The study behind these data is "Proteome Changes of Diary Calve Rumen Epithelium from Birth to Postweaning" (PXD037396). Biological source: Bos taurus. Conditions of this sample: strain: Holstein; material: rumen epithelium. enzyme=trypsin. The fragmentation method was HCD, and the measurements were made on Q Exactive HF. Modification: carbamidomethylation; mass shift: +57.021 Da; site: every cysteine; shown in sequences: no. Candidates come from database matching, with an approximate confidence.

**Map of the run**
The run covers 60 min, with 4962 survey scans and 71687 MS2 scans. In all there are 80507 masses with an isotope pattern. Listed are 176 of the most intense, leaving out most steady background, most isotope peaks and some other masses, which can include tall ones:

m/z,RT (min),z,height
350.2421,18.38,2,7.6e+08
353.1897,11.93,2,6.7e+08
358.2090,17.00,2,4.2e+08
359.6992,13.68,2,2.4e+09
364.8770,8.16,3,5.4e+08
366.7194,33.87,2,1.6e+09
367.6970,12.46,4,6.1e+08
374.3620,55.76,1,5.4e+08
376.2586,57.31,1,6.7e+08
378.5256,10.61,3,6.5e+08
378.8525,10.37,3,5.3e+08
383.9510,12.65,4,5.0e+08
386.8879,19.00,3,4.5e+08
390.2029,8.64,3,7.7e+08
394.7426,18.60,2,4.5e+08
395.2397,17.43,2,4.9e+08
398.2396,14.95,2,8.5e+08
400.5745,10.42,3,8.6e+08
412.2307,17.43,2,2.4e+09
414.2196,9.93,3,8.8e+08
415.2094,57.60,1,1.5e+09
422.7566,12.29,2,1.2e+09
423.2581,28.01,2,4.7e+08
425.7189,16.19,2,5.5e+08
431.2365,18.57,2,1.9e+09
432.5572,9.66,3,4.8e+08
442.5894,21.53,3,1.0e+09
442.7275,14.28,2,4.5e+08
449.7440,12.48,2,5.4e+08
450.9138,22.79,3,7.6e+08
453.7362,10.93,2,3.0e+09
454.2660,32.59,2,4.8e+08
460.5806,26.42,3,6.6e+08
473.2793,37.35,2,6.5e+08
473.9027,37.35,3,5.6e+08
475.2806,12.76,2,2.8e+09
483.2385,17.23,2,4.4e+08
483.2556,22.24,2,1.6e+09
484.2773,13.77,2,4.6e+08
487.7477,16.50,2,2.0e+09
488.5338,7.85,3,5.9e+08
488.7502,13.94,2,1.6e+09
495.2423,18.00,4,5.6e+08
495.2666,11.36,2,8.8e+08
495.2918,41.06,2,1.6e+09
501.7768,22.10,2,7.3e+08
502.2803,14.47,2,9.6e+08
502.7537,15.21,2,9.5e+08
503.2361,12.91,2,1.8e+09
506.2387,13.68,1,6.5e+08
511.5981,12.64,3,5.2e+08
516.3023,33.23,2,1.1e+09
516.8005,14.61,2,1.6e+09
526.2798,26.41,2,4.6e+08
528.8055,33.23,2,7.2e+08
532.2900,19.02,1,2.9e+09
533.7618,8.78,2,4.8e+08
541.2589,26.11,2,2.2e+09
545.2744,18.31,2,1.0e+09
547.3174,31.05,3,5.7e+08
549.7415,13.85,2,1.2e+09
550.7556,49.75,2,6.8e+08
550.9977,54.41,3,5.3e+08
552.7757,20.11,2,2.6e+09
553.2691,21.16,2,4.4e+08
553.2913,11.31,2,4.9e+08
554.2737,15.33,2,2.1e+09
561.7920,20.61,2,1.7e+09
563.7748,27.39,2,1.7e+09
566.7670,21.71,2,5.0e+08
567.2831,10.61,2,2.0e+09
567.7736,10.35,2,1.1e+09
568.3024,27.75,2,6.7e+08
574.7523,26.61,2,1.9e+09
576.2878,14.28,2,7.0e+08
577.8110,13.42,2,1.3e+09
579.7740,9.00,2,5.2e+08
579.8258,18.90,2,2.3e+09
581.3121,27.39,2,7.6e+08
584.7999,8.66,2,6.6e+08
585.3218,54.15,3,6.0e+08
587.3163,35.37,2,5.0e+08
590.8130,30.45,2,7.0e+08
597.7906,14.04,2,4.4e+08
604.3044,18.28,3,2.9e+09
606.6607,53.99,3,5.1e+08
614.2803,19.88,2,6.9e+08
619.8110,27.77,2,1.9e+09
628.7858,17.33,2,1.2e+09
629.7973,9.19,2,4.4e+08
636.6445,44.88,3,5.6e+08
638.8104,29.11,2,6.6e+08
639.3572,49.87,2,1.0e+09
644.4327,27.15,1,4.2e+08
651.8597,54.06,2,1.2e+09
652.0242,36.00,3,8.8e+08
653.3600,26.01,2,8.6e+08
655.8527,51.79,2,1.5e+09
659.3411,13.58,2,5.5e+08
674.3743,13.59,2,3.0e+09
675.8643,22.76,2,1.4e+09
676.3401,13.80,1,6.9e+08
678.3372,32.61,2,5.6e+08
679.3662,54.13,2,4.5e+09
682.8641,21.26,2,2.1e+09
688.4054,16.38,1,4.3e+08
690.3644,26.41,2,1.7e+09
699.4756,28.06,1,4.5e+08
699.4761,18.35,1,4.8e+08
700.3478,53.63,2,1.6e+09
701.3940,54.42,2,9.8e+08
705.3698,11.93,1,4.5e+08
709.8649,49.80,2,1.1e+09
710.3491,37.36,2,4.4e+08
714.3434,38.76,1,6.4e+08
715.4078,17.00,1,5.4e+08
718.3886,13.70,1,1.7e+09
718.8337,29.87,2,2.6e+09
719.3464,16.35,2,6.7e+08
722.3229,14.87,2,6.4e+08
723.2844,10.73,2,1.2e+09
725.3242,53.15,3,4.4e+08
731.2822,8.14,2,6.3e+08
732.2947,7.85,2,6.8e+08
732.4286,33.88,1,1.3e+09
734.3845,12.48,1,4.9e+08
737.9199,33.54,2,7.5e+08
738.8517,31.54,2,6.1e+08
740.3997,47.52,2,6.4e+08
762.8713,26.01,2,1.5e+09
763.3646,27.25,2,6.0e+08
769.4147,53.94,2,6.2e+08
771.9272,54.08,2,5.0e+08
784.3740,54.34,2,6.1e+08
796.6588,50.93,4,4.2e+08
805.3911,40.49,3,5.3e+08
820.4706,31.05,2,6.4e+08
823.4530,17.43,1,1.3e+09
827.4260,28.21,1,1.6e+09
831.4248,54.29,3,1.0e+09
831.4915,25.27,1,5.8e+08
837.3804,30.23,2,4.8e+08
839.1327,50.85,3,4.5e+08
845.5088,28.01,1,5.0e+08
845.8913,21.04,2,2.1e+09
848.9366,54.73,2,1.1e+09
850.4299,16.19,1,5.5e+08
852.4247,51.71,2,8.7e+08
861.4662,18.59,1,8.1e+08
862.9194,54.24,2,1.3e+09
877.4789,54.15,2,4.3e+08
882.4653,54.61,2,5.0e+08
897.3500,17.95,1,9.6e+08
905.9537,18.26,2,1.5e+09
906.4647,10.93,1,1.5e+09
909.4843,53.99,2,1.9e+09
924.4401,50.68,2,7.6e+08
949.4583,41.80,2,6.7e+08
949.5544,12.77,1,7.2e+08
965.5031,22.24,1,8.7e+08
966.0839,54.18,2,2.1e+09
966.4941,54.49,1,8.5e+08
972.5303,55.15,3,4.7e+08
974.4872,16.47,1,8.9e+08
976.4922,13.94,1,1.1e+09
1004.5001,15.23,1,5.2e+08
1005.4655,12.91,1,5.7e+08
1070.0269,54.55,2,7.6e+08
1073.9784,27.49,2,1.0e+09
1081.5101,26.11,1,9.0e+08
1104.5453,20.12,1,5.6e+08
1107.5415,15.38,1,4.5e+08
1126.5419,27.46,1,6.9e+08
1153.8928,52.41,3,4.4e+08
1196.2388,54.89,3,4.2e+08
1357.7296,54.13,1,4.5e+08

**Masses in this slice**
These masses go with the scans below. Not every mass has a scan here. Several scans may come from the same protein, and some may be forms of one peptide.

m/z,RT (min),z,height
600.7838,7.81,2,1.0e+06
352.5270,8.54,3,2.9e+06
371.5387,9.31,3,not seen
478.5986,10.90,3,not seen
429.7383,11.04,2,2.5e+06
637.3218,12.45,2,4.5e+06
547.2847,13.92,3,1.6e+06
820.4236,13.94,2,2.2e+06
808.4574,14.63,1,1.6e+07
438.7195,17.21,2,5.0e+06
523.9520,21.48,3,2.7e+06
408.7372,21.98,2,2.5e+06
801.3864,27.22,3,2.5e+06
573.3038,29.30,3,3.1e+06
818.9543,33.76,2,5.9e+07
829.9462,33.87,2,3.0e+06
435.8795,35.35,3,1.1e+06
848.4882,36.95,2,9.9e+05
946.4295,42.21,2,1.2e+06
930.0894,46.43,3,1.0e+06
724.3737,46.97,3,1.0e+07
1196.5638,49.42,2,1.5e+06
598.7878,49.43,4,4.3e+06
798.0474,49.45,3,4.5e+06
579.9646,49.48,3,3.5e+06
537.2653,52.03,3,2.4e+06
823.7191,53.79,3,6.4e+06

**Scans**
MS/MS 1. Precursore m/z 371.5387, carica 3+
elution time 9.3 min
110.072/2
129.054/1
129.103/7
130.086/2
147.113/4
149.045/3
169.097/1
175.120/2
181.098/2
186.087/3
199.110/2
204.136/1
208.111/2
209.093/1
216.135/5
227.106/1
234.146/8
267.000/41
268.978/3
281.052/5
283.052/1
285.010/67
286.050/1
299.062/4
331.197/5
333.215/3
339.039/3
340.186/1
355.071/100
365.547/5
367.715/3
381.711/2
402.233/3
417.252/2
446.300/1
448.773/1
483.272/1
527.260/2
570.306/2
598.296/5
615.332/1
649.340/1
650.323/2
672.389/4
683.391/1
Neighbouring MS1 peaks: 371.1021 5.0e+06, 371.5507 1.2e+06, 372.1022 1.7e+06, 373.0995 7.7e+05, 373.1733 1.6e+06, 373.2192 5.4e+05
Match: DTRPGAIAPSK - probable
Fragment matches: {"y1-18": 129.103, "y1-17": 130.086, "y1": 147.113, "y2-18": 216.135, "b4-17^2+": 227.106, "y2": 234.146, "y3": 331.197, "y4": 402.233, "y9^2+": 448.773, "b5": 527.260, "b6": 598.296}

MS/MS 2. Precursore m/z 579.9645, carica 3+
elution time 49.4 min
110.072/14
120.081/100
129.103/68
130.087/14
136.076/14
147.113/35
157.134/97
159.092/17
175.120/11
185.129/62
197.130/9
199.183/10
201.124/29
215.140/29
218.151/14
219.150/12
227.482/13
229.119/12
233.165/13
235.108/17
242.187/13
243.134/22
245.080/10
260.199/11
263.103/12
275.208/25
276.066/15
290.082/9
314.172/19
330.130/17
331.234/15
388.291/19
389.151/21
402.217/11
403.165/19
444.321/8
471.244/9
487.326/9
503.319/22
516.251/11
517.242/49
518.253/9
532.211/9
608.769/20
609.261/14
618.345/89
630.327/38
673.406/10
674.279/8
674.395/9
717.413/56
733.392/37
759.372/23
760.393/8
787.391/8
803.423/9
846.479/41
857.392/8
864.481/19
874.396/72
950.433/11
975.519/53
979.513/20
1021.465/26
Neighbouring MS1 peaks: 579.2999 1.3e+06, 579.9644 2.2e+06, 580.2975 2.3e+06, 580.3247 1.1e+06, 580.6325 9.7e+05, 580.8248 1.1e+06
Match: KLCDLEDFVDDLKK - confident
Fragment matches: {"imm F": 120.081, "y1-18": 129.103, "y1-17": 130.087, "y1": 147.113, "int. DL-28": 201.124, "int. LE-28": 215.140, "int. DL": 229.119, "int. DF-28": 235.108, "b2": 242.187, "int. LE": 243.134, "int. DF": 263.103, "y2": 275.208, "int. CD": 276.066, "int. VDD": 330.130, "y3": 388.291, "int. LCD": 389.151, "b3": 402.217, "y4": 503.319, "b4": 517.242, "y5": 618.345, "b5": 630.327, "y6": 717.413, "b6": 759.372, "y7-18": 846.479, "y7": 864.481, "b7": 874.396, "y8": 979.513, "b8": 1021.465}

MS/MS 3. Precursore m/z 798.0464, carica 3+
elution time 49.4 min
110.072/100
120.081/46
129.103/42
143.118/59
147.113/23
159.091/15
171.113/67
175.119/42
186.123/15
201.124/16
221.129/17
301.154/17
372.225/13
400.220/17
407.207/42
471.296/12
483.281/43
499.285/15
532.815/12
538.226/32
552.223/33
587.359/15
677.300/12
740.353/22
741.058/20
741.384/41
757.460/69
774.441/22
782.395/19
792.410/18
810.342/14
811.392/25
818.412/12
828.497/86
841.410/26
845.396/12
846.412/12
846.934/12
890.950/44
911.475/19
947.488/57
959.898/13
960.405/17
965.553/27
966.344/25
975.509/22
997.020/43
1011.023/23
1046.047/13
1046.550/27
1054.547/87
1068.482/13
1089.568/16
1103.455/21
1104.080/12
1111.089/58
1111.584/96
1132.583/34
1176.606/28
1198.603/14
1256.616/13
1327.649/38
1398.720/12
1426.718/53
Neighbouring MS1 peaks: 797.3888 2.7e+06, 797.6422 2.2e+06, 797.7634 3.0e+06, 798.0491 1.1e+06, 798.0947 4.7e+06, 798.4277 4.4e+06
Match: FTDDDRTDHLSWEWNLTIK - probable
Fragment matches: {"imm H": 110.072, "imm F": 120.081, "y1-18": 129.103, "y1": 147.113, "imm W": 159.091, "a2": 221.129, "b9^2+": 552.223, "y6": 774.441, "y14-18^2+": 890.950, "b15^2+": 959.898, "b15^2+ isotope": 960.405, "y8": 1089.568, "b9": 1103.455, "y9": 1176.606}
Likely interfering peptide: FGTFHSPALEDADFDGKPMVLVAGQYSTGK, 4+, precursor 797.14. Ions: b6 677.300, y7 740.353, y8 811.392, b8 845.396

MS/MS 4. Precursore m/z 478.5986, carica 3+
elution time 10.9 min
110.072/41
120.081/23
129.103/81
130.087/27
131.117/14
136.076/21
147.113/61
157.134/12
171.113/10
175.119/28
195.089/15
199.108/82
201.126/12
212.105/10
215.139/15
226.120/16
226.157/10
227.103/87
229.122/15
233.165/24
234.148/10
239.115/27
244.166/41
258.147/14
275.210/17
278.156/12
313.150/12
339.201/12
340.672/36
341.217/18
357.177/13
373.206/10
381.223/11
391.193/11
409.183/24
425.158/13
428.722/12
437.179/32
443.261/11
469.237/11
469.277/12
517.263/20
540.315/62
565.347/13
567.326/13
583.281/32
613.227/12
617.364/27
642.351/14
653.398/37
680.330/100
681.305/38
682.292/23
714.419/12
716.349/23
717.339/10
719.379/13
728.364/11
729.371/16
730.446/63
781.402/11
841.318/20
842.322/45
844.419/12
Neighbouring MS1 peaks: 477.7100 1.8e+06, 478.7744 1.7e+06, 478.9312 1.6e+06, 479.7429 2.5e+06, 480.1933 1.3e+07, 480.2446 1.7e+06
Match: KVSPGALTPSDHPK - confident
Fragment matches: {"imm H": 110.072, "y1-18": 129.103, "y1-17": 130.087, "y1": 147.113, "int. PGA": 226.120, "y2-18": 226.157, "y2": 244.166, "int. SPGA": 313.150, "int. PGAL": 339.201, "y6^2+": 340.672, "y3": 381.223, "y7^2+": 391.193, "int. PSDH": 437.179, "b5": 469.277, "b6": 540.315, "y5": 583.281, "b7": 653.398, "y6": 680.330}

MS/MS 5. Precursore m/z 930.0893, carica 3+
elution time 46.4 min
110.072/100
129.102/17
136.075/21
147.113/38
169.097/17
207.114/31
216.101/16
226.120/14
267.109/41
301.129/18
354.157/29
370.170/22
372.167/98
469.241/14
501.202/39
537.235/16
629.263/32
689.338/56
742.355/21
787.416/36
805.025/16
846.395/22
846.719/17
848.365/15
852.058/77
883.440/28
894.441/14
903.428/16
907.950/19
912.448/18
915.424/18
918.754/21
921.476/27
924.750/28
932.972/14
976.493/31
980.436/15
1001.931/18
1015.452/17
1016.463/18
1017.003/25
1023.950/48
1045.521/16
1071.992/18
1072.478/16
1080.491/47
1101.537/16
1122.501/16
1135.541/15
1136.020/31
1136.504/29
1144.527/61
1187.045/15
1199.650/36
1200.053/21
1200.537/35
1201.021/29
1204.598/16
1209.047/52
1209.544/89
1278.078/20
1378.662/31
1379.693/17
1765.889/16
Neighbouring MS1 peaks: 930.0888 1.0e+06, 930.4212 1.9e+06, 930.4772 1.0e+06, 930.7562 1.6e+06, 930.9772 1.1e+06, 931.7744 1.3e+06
Match: AYHEQLSVAEITNACFEPANQMVK plus a potassium ion in place of a proton (+37.956 Da), site not determined - possible
Fragment matches: {"imm H": 110.072, "y1-18": 129.102, "imm Y": 136.075, "y1": 147.113, "int. PA": 169.097, "a2": 207.114, "int. HE": 267.109, "int. YH": 301.129, "b3-18": 354.157, "b3": 372.167, "b4": 501.202, "b5": 629.263, "b6": 742.355, "y7": 787.416, "y22^3+": 852.058, "y17^2+": 980.436, "y18-17^2+": 1015.452, "y18^2+": 1023.950, "y19-17^2+": 1071.992, "y19^2+": 1080.491, "y20-18^2+": 1135.541, "y20-17^2+": 1136.020, "y20^2+": 1144.527, "y21-18^2+": 1200.053, "y21-17^2+": 1200.537, "y21^2+": 1209.047, "y21^2+ isotope": 1209.544}

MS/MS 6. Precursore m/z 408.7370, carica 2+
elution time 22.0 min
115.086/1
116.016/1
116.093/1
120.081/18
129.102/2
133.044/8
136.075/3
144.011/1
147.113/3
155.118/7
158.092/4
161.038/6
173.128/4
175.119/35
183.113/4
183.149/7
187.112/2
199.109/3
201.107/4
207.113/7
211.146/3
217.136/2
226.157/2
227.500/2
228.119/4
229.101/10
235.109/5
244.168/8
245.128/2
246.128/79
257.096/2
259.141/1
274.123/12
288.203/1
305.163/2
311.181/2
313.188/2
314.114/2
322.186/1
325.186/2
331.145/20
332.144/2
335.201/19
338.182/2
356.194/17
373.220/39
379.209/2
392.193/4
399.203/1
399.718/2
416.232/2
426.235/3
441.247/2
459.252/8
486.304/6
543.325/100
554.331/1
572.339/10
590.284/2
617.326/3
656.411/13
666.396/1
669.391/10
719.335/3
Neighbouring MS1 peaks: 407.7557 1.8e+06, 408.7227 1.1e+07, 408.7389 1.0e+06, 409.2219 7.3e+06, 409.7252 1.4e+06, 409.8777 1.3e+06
Match: FPINTPK - confident
Fragment matches: {"imm F": 120.081, "y1-18": 129.102, "y1": 147.113, "a2": 217.136, "y2-18": 226.157, "y2": 244.168, "b2": 245.128, "y6^2+": 335.201, "y4-18": 441.247, "y4": 459.252, "y5-18": 554.331, "y5": 572.339, "y6": 669.391}
Likely interfering peptide: CLGIPTR, 2+, precursor 408.72. Ions: y1 175.119, b2 274.123, b3 331.145, y3 373.220, y4 486.304, y5 543.325, y6 656.411

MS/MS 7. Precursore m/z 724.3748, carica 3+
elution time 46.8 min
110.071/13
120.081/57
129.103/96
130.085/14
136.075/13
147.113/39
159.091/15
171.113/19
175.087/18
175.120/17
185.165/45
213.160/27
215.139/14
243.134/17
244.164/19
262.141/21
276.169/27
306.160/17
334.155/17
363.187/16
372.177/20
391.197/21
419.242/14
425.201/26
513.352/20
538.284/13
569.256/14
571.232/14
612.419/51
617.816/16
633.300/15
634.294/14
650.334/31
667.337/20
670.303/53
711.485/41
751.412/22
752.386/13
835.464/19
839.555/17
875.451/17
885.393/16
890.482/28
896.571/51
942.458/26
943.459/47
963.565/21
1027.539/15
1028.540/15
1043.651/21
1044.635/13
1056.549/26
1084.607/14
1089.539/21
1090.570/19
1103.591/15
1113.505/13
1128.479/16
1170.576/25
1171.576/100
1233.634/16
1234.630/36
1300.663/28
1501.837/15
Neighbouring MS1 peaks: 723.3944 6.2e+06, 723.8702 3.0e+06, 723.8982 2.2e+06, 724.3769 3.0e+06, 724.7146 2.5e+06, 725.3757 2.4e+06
Match: TPDQEVPMTEFGQVVLRPK - confident
Fragment matches: {"imm F": 120.081, "y1-18": 129.103, "y1-17": 130.085, "y1": 147.113, "a2": 171.113, "y2": 244.164, "y4": 513.352, "int. PDQEV": 569.256, "b5": 571.232, "y5": 612.419, "b6": 670.303, "y6": 711.485, "y13^2+": 751.412, "y7": 839.555, "y8": 896.571, "y9": 1043.651, "b10": 1128.479, "y13": 1501.837}
Likely interfering peptide: IEEIKDFLLTAR, 2+, precursor 724.41. Ions: y1 175.120, b2 243.134, b3 372.177, y7 835.464, b7 875.451, y8 963.565

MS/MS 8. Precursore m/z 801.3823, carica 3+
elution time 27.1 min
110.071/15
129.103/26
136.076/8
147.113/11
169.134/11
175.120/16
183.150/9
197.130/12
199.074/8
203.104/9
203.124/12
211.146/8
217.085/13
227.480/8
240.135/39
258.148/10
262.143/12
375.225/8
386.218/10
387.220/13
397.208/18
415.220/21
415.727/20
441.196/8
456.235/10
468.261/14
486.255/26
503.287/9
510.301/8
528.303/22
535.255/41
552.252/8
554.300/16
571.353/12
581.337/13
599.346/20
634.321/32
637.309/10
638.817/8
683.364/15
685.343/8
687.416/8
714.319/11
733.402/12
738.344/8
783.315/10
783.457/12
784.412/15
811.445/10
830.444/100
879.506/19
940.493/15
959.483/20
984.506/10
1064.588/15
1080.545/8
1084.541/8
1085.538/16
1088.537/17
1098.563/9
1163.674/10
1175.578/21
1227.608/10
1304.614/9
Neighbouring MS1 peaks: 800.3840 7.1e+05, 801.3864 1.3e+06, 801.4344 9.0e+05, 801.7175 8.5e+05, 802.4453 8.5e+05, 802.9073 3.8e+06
Match: KEPLSQQEGTESEEPVVCLDK - confident
Fragment matches: {"y1-18": 129.103, "y1": 147.113, "int. PV-28": 169.134, "int. PL-28": 183.150, "int. PV": 197.130, "int. ES-18": 199.074, "int. PL": 211.146, "int. ES": 217.085, "b2-18": 240.135, "b2": 258.148, "y2": 262.143, "y3": 375.225, "b7-18^2+": 397.208, "y7^2+": 415.727, "y4": 535.255, "int. PLSQQ": 554.300, "y5": 634.321, "b6": 683.364, "y6": 733.402, "b7": 811.445, "y7": 830.444, "b8": 940.493, "y8": 959.483, "b10-18": 1080.545, "y9": 1088.537, "b10": 1098.563, "y10": 1175.578, "b11": 1227.608, "y11": 1304.614}

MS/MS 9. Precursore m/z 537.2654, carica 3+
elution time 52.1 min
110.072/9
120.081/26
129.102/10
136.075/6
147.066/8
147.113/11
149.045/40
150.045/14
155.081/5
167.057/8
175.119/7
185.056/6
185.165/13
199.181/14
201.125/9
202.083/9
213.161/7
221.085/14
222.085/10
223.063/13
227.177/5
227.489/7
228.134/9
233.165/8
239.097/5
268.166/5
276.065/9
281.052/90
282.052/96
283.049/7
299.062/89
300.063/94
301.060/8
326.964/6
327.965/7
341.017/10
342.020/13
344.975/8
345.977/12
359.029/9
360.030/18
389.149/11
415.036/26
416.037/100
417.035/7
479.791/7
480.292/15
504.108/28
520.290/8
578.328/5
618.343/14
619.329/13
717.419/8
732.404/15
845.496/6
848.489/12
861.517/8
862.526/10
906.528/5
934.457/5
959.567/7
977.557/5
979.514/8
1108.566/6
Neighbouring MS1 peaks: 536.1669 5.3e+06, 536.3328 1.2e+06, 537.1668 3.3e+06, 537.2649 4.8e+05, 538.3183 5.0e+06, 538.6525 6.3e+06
Against scan 2, the neutral mass is about 128.10 Da lighter. Shared peaks include that scan's y1, y5, y6 and y8. Shifted by that mass: scan 2's b4 to 389.149 (b3 here).
Match: LCDLEDFVDDLKK - probable
Fragment matches: {"imm F": 120.081, "y1-18": 129.102, "y1": 147.113, "b3": 389.149, "y5": 618.343, "y6": 717.419, "y8": 979.514, "y9": 1108.566}

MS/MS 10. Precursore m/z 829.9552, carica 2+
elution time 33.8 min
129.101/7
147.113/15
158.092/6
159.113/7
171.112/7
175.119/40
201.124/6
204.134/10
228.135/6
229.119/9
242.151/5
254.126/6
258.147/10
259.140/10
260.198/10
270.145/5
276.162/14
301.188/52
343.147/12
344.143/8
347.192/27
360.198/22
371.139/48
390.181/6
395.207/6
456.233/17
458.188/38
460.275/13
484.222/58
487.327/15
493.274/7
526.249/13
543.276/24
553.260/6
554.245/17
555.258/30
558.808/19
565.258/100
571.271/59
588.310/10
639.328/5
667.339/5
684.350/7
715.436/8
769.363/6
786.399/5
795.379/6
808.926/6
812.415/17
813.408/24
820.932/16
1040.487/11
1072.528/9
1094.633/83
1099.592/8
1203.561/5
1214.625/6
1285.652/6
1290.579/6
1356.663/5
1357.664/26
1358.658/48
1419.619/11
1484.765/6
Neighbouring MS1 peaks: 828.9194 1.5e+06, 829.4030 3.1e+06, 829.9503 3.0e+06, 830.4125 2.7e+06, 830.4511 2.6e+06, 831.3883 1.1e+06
Match: unidentified

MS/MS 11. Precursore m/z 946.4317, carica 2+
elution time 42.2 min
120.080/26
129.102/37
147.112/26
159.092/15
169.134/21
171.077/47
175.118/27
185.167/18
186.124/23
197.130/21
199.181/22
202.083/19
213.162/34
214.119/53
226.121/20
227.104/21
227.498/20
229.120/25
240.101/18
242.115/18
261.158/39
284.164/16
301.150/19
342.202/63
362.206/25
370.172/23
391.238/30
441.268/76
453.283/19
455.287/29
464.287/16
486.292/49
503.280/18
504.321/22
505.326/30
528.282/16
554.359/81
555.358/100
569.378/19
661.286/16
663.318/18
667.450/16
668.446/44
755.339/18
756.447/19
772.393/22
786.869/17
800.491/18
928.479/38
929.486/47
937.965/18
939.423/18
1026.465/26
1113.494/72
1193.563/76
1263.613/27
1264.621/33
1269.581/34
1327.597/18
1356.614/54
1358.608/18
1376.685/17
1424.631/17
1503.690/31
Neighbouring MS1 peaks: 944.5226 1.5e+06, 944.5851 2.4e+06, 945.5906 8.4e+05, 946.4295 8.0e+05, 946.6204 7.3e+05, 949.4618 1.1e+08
Match: VNSSFSGVSSFECEINK via the M+1 peak - confident
Fragment matches: {"imm F": 120.080, "y1-18": 129.102, "y1": 147.112, "a2": 186.124, "b2": 214.119, "y2": 261.158, "b3": 301.150, "b4-18": 370.172, "y4": 503.280, "b7-18": 661.286, "y5": 663.318, "y14-18^2+": 786.869, "y7": 939.423, "y8": 1026.465, "y9": 1113.494, "y11": 1269.581, "y12": 1356.614, "y13": 1503.690}

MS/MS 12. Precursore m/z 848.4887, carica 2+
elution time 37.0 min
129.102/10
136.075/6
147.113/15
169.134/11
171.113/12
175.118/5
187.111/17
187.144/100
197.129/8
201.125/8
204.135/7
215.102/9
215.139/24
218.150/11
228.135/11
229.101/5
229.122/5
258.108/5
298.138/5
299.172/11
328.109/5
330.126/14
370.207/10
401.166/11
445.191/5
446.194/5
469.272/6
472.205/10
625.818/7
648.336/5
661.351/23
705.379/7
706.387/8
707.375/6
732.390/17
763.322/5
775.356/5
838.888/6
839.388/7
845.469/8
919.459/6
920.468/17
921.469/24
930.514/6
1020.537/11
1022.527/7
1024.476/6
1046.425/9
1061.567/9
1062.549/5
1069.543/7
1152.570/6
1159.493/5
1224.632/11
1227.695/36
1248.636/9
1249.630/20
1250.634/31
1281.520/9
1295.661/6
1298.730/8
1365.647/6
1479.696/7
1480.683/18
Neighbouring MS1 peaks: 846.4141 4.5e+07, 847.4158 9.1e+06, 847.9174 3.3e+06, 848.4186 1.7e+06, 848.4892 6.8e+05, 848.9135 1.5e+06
Match: VAVQAPATLIAPSSSVGK - probable
Fragment matches: {"y1-18": 129.102, "y1": 147.113, "b2": 171.113, "y2-17": 187.111, "y2": 204.135, "int. AVQ": 299.172, "int. AVQA": 370.207, "b5": 469.272, "y7": 661.351, "y15-17^2+": 705.379, "y8": 732.390, "y9": 845.469, "y13": 1227.695, "y14": 1298.730}
Likely interfering peptide: DVDAAYMNKVELEAK, 2+, precursor 848.42. Ions: b2 215.102, y2 218.150, b4 401.166, b5 472.205, y9 1061.567, y10 1224.632, y11 1295.661

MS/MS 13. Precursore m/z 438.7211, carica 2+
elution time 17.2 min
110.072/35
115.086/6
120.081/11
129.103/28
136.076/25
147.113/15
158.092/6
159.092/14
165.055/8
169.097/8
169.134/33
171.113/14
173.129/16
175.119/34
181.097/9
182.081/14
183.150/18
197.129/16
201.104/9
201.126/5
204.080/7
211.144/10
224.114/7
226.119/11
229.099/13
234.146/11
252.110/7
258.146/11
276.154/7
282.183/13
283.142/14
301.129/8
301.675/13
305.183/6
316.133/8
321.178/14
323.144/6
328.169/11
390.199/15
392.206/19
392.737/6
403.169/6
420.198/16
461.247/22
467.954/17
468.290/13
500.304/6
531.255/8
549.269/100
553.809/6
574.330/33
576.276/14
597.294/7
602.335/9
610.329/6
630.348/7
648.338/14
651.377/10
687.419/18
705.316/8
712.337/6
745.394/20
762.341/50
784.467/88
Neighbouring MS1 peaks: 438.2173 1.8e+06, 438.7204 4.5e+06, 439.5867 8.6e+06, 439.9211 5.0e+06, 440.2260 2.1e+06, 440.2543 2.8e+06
Match: MPVPMSSK - confident
Fragment matches: {"y1-18": 129.103, "y1": 147.113, "a2": 201.104, "b2": 229.099, "y2": 234.146, "int. PMS": 316.133, "y3": 321.178, "b3": 328.169, "y5-18": 531.255, "y5": 549.269, "y6": 648.338, "y7": 745.394}
Likely interfering peptide: LPANHPLLTGQR, 3+, precursor 439.59. Ions: y1 175.119, b2 211.144, b3 282.183, y4 461.247, y5 574.330, y6 687.419, y7 784.467

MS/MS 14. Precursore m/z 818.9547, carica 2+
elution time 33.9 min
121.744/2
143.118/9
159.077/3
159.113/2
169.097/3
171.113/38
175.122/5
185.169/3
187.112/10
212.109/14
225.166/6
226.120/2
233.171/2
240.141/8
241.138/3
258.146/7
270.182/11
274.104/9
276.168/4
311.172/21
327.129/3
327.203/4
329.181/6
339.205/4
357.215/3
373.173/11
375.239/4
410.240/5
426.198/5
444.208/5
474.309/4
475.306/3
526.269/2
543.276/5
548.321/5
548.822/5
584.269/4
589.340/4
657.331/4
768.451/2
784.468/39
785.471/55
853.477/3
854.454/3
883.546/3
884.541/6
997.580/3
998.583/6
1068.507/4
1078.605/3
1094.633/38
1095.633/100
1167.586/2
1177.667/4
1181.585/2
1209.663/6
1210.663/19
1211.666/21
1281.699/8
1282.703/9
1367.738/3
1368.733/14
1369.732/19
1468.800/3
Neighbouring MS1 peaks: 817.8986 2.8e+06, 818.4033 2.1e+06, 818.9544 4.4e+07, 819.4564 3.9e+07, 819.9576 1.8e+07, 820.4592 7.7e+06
Match: VAVSADPNVPNVVVTR - confident
Fragment matches: {"a2": 143.118, "b2": 171.113, "int. AVS": 258.146, "b3": 270.182, "int. SAD": 274.104, "y2": 276.168, "int. PNV": 311.172, "int. DPN": 327.129, "int. AVSA": 329.181, "b4-18": 339.205, "b4": 357.215, "int. VSAD": 373.173, "y3": 375.239, "b5-18": 410.240, "int. DPNV": 426.198, "y4": 474.309, "b6": 543.276, "y7": 784.468, "y8": 883.546, "y9": 997.580, "y10": 1094.633, "y11": 1209.663, "y13": 1367.738}

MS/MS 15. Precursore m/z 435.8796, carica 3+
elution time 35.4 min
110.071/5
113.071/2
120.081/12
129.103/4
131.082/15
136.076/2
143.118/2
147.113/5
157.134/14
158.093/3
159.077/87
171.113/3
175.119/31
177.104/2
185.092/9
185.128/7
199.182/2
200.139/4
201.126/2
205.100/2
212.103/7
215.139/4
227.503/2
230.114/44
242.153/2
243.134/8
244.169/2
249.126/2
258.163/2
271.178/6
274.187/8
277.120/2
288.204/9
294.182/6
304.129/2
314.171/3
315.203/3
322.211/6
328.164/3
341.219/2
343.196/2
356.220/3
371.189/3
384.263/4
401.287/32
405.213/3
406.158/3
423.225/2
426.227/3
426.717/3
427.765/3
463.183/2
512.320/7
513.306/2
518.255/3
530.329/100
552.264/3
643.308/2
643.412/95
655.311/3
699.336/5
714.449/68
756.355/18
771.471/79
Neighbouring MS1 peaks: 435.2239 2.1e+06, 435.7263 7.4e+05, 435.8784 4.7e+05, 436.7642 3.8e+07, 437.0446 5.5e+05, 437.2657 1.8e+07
Match: NLEFFHEDVR - probable
Fragment matches: {"imm H": 110.071, "imm F": 120.081, "y1-17": 158.093, "y1": 175.119, "a2": 200.139, "y2": 274.187, "y5^2+": 328.164, "y4": 518.255, "y5": 655.311}

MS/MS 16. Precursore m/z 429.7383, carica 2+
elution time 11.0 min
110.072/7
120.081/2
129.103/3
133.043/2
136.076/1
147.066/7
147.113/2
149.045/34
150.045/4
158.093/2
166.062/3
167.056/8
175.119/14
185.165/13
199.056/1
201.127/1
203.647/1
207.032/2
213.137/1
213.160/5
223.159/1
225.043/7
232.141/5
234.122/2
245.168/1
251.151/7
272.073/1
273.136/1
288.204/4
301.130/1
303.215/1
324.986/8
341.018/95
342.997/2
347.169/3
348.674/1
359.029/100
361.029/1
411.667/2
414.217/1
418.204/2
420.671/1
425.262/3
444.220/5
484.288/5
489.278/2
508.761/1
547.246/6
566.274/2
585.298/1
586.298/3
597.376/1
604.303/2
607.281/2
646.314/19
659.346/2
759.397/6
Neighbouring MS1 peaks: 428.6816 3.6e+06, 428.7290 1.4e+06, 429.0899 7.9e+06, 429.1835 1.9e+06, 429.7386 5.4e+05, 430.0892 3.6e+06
Match: VLVEQDR - confident
Fragment matches: {"y1-17": 158.093, "y1": 175.119, "a2": 185.165, "b2": 213.160, "y3": 418.204, "y4": 547.246, "y5": 646.314, "y6": 759.397}

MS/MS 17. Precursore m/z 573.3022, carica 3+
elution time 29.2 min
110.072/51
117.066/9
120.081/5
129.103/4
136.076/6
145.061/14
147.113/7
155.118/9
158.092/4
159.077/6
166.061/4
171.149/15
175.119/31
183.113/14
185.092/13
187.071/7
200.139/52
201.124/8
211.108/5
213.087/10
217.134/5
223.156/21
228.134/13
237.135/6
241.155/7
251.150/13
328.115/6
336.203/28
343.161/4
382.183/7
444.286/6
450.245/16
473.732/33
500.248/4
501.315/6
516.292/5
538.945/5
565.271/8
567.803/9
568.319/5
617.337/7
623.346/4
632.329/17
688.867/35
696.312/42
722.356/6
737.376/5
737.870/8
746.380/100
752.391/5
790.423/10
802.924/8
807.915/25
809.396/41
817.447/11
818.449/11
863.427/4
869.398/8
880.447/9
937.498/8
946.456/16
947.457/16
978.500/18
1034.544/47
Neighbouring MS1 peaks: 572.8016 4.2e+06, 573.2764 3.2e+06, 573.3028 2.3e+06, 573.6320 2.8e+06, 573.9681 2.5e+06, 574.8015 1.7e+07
Match: NLNIERPTYTNLNR - confident
Fragment matches: {"imm Y": 136.076, "y1-17": 158.092, "y1": 175.119, "a2": 200.139, "b2-17": 211.108, "b2": 228.134, "y4": 516.292, "y9^2+": 567.803, "y5": 617.337, "y10^2+": 632.329, "y11^2+": 688.867, "y12-17^2+": 737.376, "y8": 978.500}
Likely interfering peptide: SGEGSQHPFGTMNIVR, 3+, precursor 572.94. Ions: b2 145.061, y4 501.315, y7 790.423, y8 937.498, y9 1034.544

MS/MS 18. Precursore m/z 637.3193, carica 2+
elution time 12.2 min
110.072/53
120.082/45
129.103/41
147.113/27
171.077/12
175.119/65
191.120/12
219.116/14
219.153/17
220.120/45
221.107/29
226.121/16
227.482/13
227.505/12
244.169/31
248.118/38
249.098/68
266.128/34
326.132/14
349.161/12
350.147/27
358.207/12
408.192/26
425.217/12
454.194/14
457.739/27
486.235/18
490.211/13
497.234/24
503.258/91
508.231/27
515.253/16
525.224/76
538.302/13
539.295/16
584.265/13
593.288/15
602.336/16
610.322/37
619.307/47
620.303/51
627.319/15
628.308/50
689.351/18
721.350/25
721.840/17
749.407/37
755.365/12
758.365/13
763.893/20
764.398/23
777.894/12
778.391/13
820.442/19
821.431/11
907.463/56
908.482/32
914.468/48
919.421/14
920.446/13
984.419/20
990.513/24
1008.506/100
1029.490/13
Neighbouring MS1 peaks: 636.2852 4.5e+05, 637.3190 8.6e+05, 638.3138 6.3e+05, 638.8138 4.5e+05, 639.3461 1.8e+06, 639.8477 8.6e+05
Match: QHTSAFVPSSGR - confident
Fragment matches: {"imm H": 110.072, "imm F": 120.082, "y1": 175.119, "int. AF-28": 191.120, "int. AF": 219.116, "b2-18": 248.118, "b2-17": 249.098, "b2": 266.128, "b3-18": 349.161, "b3-17": 350.147, "y5-17": 486.235, "y5": 503.258, "y6": 602.336, "precursor-18^2+": 628.308, "y7": 749.407, "y8": 820.442, "y9": 907.463, "y10-18": 990.513, "y10": 1008.506}

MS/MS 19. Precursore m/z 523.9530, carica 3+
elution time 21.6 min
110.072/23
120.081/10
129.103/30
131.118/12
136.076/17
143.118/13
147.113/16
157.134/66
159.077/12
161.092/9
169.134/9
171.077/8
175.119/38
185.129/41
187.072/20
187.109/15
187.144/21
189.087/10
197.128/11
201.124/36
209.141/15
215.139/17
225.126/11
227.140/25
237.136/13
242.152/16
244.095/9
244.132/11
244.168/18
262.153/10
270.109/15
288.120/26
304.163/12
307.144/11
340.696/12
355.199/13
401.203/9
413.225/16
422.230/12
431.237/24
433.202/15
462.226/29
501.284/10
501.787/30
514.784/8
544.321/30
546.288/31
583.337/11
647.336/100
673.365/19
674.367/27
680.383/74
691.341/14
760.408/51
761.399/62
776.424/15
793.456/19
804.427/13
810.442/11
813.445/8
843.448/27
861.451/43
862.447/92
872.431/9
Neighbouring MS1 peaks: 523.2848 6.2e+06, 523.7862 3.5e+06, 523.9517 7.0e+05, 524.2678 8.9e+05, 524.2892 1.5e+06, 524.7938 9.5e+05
Match: LQELDKYPGIHTR - confident
Fragment matches: {"imm H": 110.072, "imm Y": 136.076, "y1": 175.119, "b2-17": 225.126, "b2": 242.152, "y6^2+": 340.696, "b6-18^2+": 355.199, "y3": 413.225, "y7^2+": 422.230, "y5": 583.337, "y6": 680.383, "y7": 843.448}
Likely interfering peptide: ADTLTLEER, 2+, precursor 524.27. Ions: b2 187.072, b3 288.120, y2 304.163, b4 401.203, y3 433.202, y4 546.288, y5 647.336

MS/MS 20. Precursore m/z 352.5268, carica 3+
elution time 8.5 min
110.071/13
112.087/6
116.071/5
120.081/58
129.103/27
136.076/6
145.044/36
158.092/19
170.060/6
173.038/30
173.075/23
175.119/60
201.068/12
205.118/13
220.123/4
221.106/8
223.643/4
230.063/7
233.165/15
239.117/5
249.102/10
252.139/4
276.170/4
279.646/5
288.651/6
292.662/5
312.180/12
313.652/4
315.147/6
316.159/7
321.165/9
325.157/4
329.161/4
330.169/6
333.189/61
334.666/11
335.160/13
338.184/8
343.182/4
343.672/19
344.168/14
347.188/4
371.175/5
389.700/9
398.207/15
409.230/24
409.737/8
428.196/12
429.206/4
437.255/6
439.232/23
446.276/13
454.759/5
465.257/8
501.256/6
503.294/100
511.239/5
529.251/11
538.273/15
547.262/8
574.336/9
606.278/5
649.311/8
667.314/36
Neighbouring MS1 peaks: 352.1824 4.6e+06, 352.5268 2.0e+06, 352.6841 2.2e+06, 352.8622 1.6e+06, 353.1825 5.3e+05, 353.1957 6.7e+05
Match: FLKEEPHR - confident
Fragment matches: {"imm H": 110.071, "imm R-17": 112.087, "imm F": 120.081, "y1-17": 158.092, "y1": 175.119, "y3^2+": 205.118, "a2": 233.165, "y2": 312.180, "y5-18^2+": 325.157, "y6-17^2+": 389.700, "y6^2+": 398.207, "y3": 409.230, "y7^2+": 454.759, "y4": 538.273, "y5-18": 649.311, "y5": 667.314}

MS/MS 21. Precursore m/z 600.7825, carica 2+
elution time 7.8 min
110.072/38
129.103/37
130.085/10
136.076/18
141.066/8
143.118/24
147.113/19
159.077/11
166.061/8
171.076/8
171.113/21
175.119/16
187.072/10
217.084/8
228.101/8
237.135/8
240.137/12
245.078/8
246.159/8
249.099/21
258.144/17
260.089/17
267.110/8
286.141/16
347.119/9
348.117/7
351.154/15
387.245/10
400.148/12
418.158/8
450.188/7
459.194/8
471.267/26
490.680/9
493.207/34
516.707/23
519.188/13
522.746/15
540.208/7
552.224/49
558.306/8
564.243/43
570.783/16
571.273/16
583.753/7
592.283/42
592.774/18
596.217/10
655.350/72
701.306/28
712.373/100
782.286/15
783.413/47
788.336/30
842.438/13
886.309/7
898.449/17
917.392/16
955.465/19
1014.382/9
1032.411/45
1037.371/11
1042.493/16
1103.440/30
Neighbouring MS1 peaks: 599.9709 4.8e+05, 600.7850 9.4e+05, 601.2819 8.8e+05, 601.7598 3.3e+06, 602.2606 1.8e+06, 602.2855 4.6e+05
Match: ASSGDAGPSPQAR - confident
Fragment matches: {"b2-18": 141.066, "b2": 159.077, "y1": 175.119, "b3-18": 228.101, "y2": 246.159, "int. SGD": 260.089, "int. SSGD": 347.119, "b5-18": 400.148, "b5": 418.158, "y4": 471.267, "y5": 558.306, "y6": 655.350, "y7": 712.373, "y8": 783.413, "y9": 898.449, "y10": 955.465, "y11": 1042.493}

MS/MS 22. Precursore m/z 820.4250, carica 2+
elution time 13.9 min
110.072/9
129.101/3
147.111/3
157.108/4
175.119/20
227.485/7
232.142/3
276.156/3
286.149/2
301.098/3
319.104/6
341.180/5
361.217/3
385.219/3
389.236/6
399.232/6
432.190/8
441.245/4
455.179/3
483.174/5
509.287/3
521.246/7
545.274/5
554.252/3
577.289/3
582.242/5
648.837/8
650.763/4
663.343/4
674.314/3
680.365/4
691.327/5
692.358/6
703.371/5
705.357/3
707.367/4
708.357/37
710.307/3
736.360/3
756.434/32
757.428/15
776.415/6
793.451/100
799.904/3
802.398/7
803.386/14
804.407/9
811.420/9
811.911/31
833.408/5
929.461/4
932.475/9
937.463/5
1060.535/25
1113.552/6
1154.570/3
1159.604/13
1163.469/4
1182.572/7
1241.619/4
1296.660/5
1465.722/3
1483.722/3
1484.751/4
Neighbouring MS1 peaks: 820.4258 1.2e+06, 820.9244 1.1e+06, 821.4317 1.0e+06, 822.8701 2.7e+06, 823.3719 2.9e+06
Match: RLEQPSPESSAPVSR - confident
Fragment matches: {"y1-18": 157.108, "y1": 175.119, "y3": 361.217, "b3": 399.232, "y4-17": 441.245, "b4-18": 509.287, "y7": 703.371, "precursor-18^2+": 811.420, "precursor-17^2+": 811.911, "y9": 929.461, "b8": 937.463, "y11": 1113.552, "a11": 1154.570, "b11": 1182.572, "y12": 1241.619, "b14": 1465.722, "y14": 1483.722}

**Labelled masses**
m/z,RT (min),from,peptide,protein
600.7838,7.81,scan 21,ASSGDAGPSPQAR,KIAA1217 (A0A3Q1N716)
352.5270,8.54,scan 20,FLKEEPHR,KIAA1217 (A0A3Q1N716)
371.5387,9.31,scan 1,DTRPGAIAPSK,KIAA1217 (A0A3Q1N716)
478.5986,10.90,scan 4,KVSPGALTPSDHPK,KIAA1217 (A0A3Q1N716)
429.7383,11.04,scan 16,VLVEQDR,KIAA1217 (A0A3Q1N716)
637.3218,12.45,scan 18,QHTSAFVPSSGR,HERC4
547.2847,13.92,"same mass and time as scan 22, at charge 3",RLEQPSPESSAPVSR,KIAA1217 (A0A3Q1N716)
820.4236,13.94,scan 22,RLEQPSPESSAPVSR,KIAA1217 (A0A3Q1N716)
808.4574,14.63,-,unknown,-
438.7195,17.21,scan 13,MPVPMSSK,KIAA1217 (A0A3Q1N716)
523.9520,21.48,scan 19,LQELDKYPGIHTR,BDH2
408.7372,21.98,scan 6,FPINTPK,ASNS
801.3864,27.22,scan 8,KEPLSQQEGTESEEPVVCLDK,KIAA1217 (A0A3Q1N716)
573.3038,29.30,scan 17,NLNIERPTYTNLNR,a variant or close relative of Tubulin alpha-1B chain (P81947)
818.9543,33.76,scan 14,VAVSADPNVPNVVVTR,ARHGDIA
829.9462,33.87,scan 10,unknown,-
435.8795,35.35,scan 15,NLEFFHEDVR,KIAA1217 (A0A3Q1N716)
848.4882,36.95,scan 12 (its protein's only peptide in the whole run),VAVQAPATLIAPSSSVGK,CRYBG2 (rests on one peptide)
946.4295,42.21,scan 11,VNSSFSGVSSFECEINK via the M+1 peak,KIAA1217 (A0A3Q1N716)
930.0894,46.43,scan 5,"AYHEQLSVAEITNACFEPANQMVK, carrying a potassium ion in place of a proton (+37.956 Da) at an undetermined site (only a guess)","Tubulin alpha-1B chain (P81947) (or a close relative), if the peptide is right"
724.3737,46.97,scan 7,TPDQEVPMTEFGQVVLRPK,KIAA1217 (A0A3Q1N716)
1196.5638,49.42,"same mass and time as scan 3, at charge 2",FTDDDRTDHLSWEWNLTIK,ARHGDIA
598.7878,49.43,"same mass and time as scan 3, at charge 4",FTDDDRTDHLSWEWNLTIK,ARHGDIA
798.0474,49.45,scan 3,FTDDDRTDHLSWEWNLTIK,ARHGDIA
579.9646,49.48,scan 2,KLCDLEDFVDDLKK,KIAA1217 (A0A3Q1N716)
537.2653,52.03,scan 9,LCDLEDFVDDLKK,KIAA1217 (A0A3Q1N716)
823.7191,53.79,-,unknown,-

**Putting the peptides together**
- Scans 1, 2, 4, 7, 8, 9, 11, 13, 15, 16, 20, 21 and 22: 13 peptides of KIAA1217 (KIAA1217, A0A3Q1N716). These scans cover residues 705-711, 724-737, 792-799, 1079-1091, 1159-1169, 1173-1182, 1198-1211, 1260-1276, 1332-1350, 1417-1437, 1635-1649 and 1743-1750 of its 1937 residues.
- Scans 3 and 14: 2 peptides of Rho GDP-dissociation inhibitor 1 (ARHGDIA, P19803). These scans cover residues 59-74 and 181-199 of its 204 residues.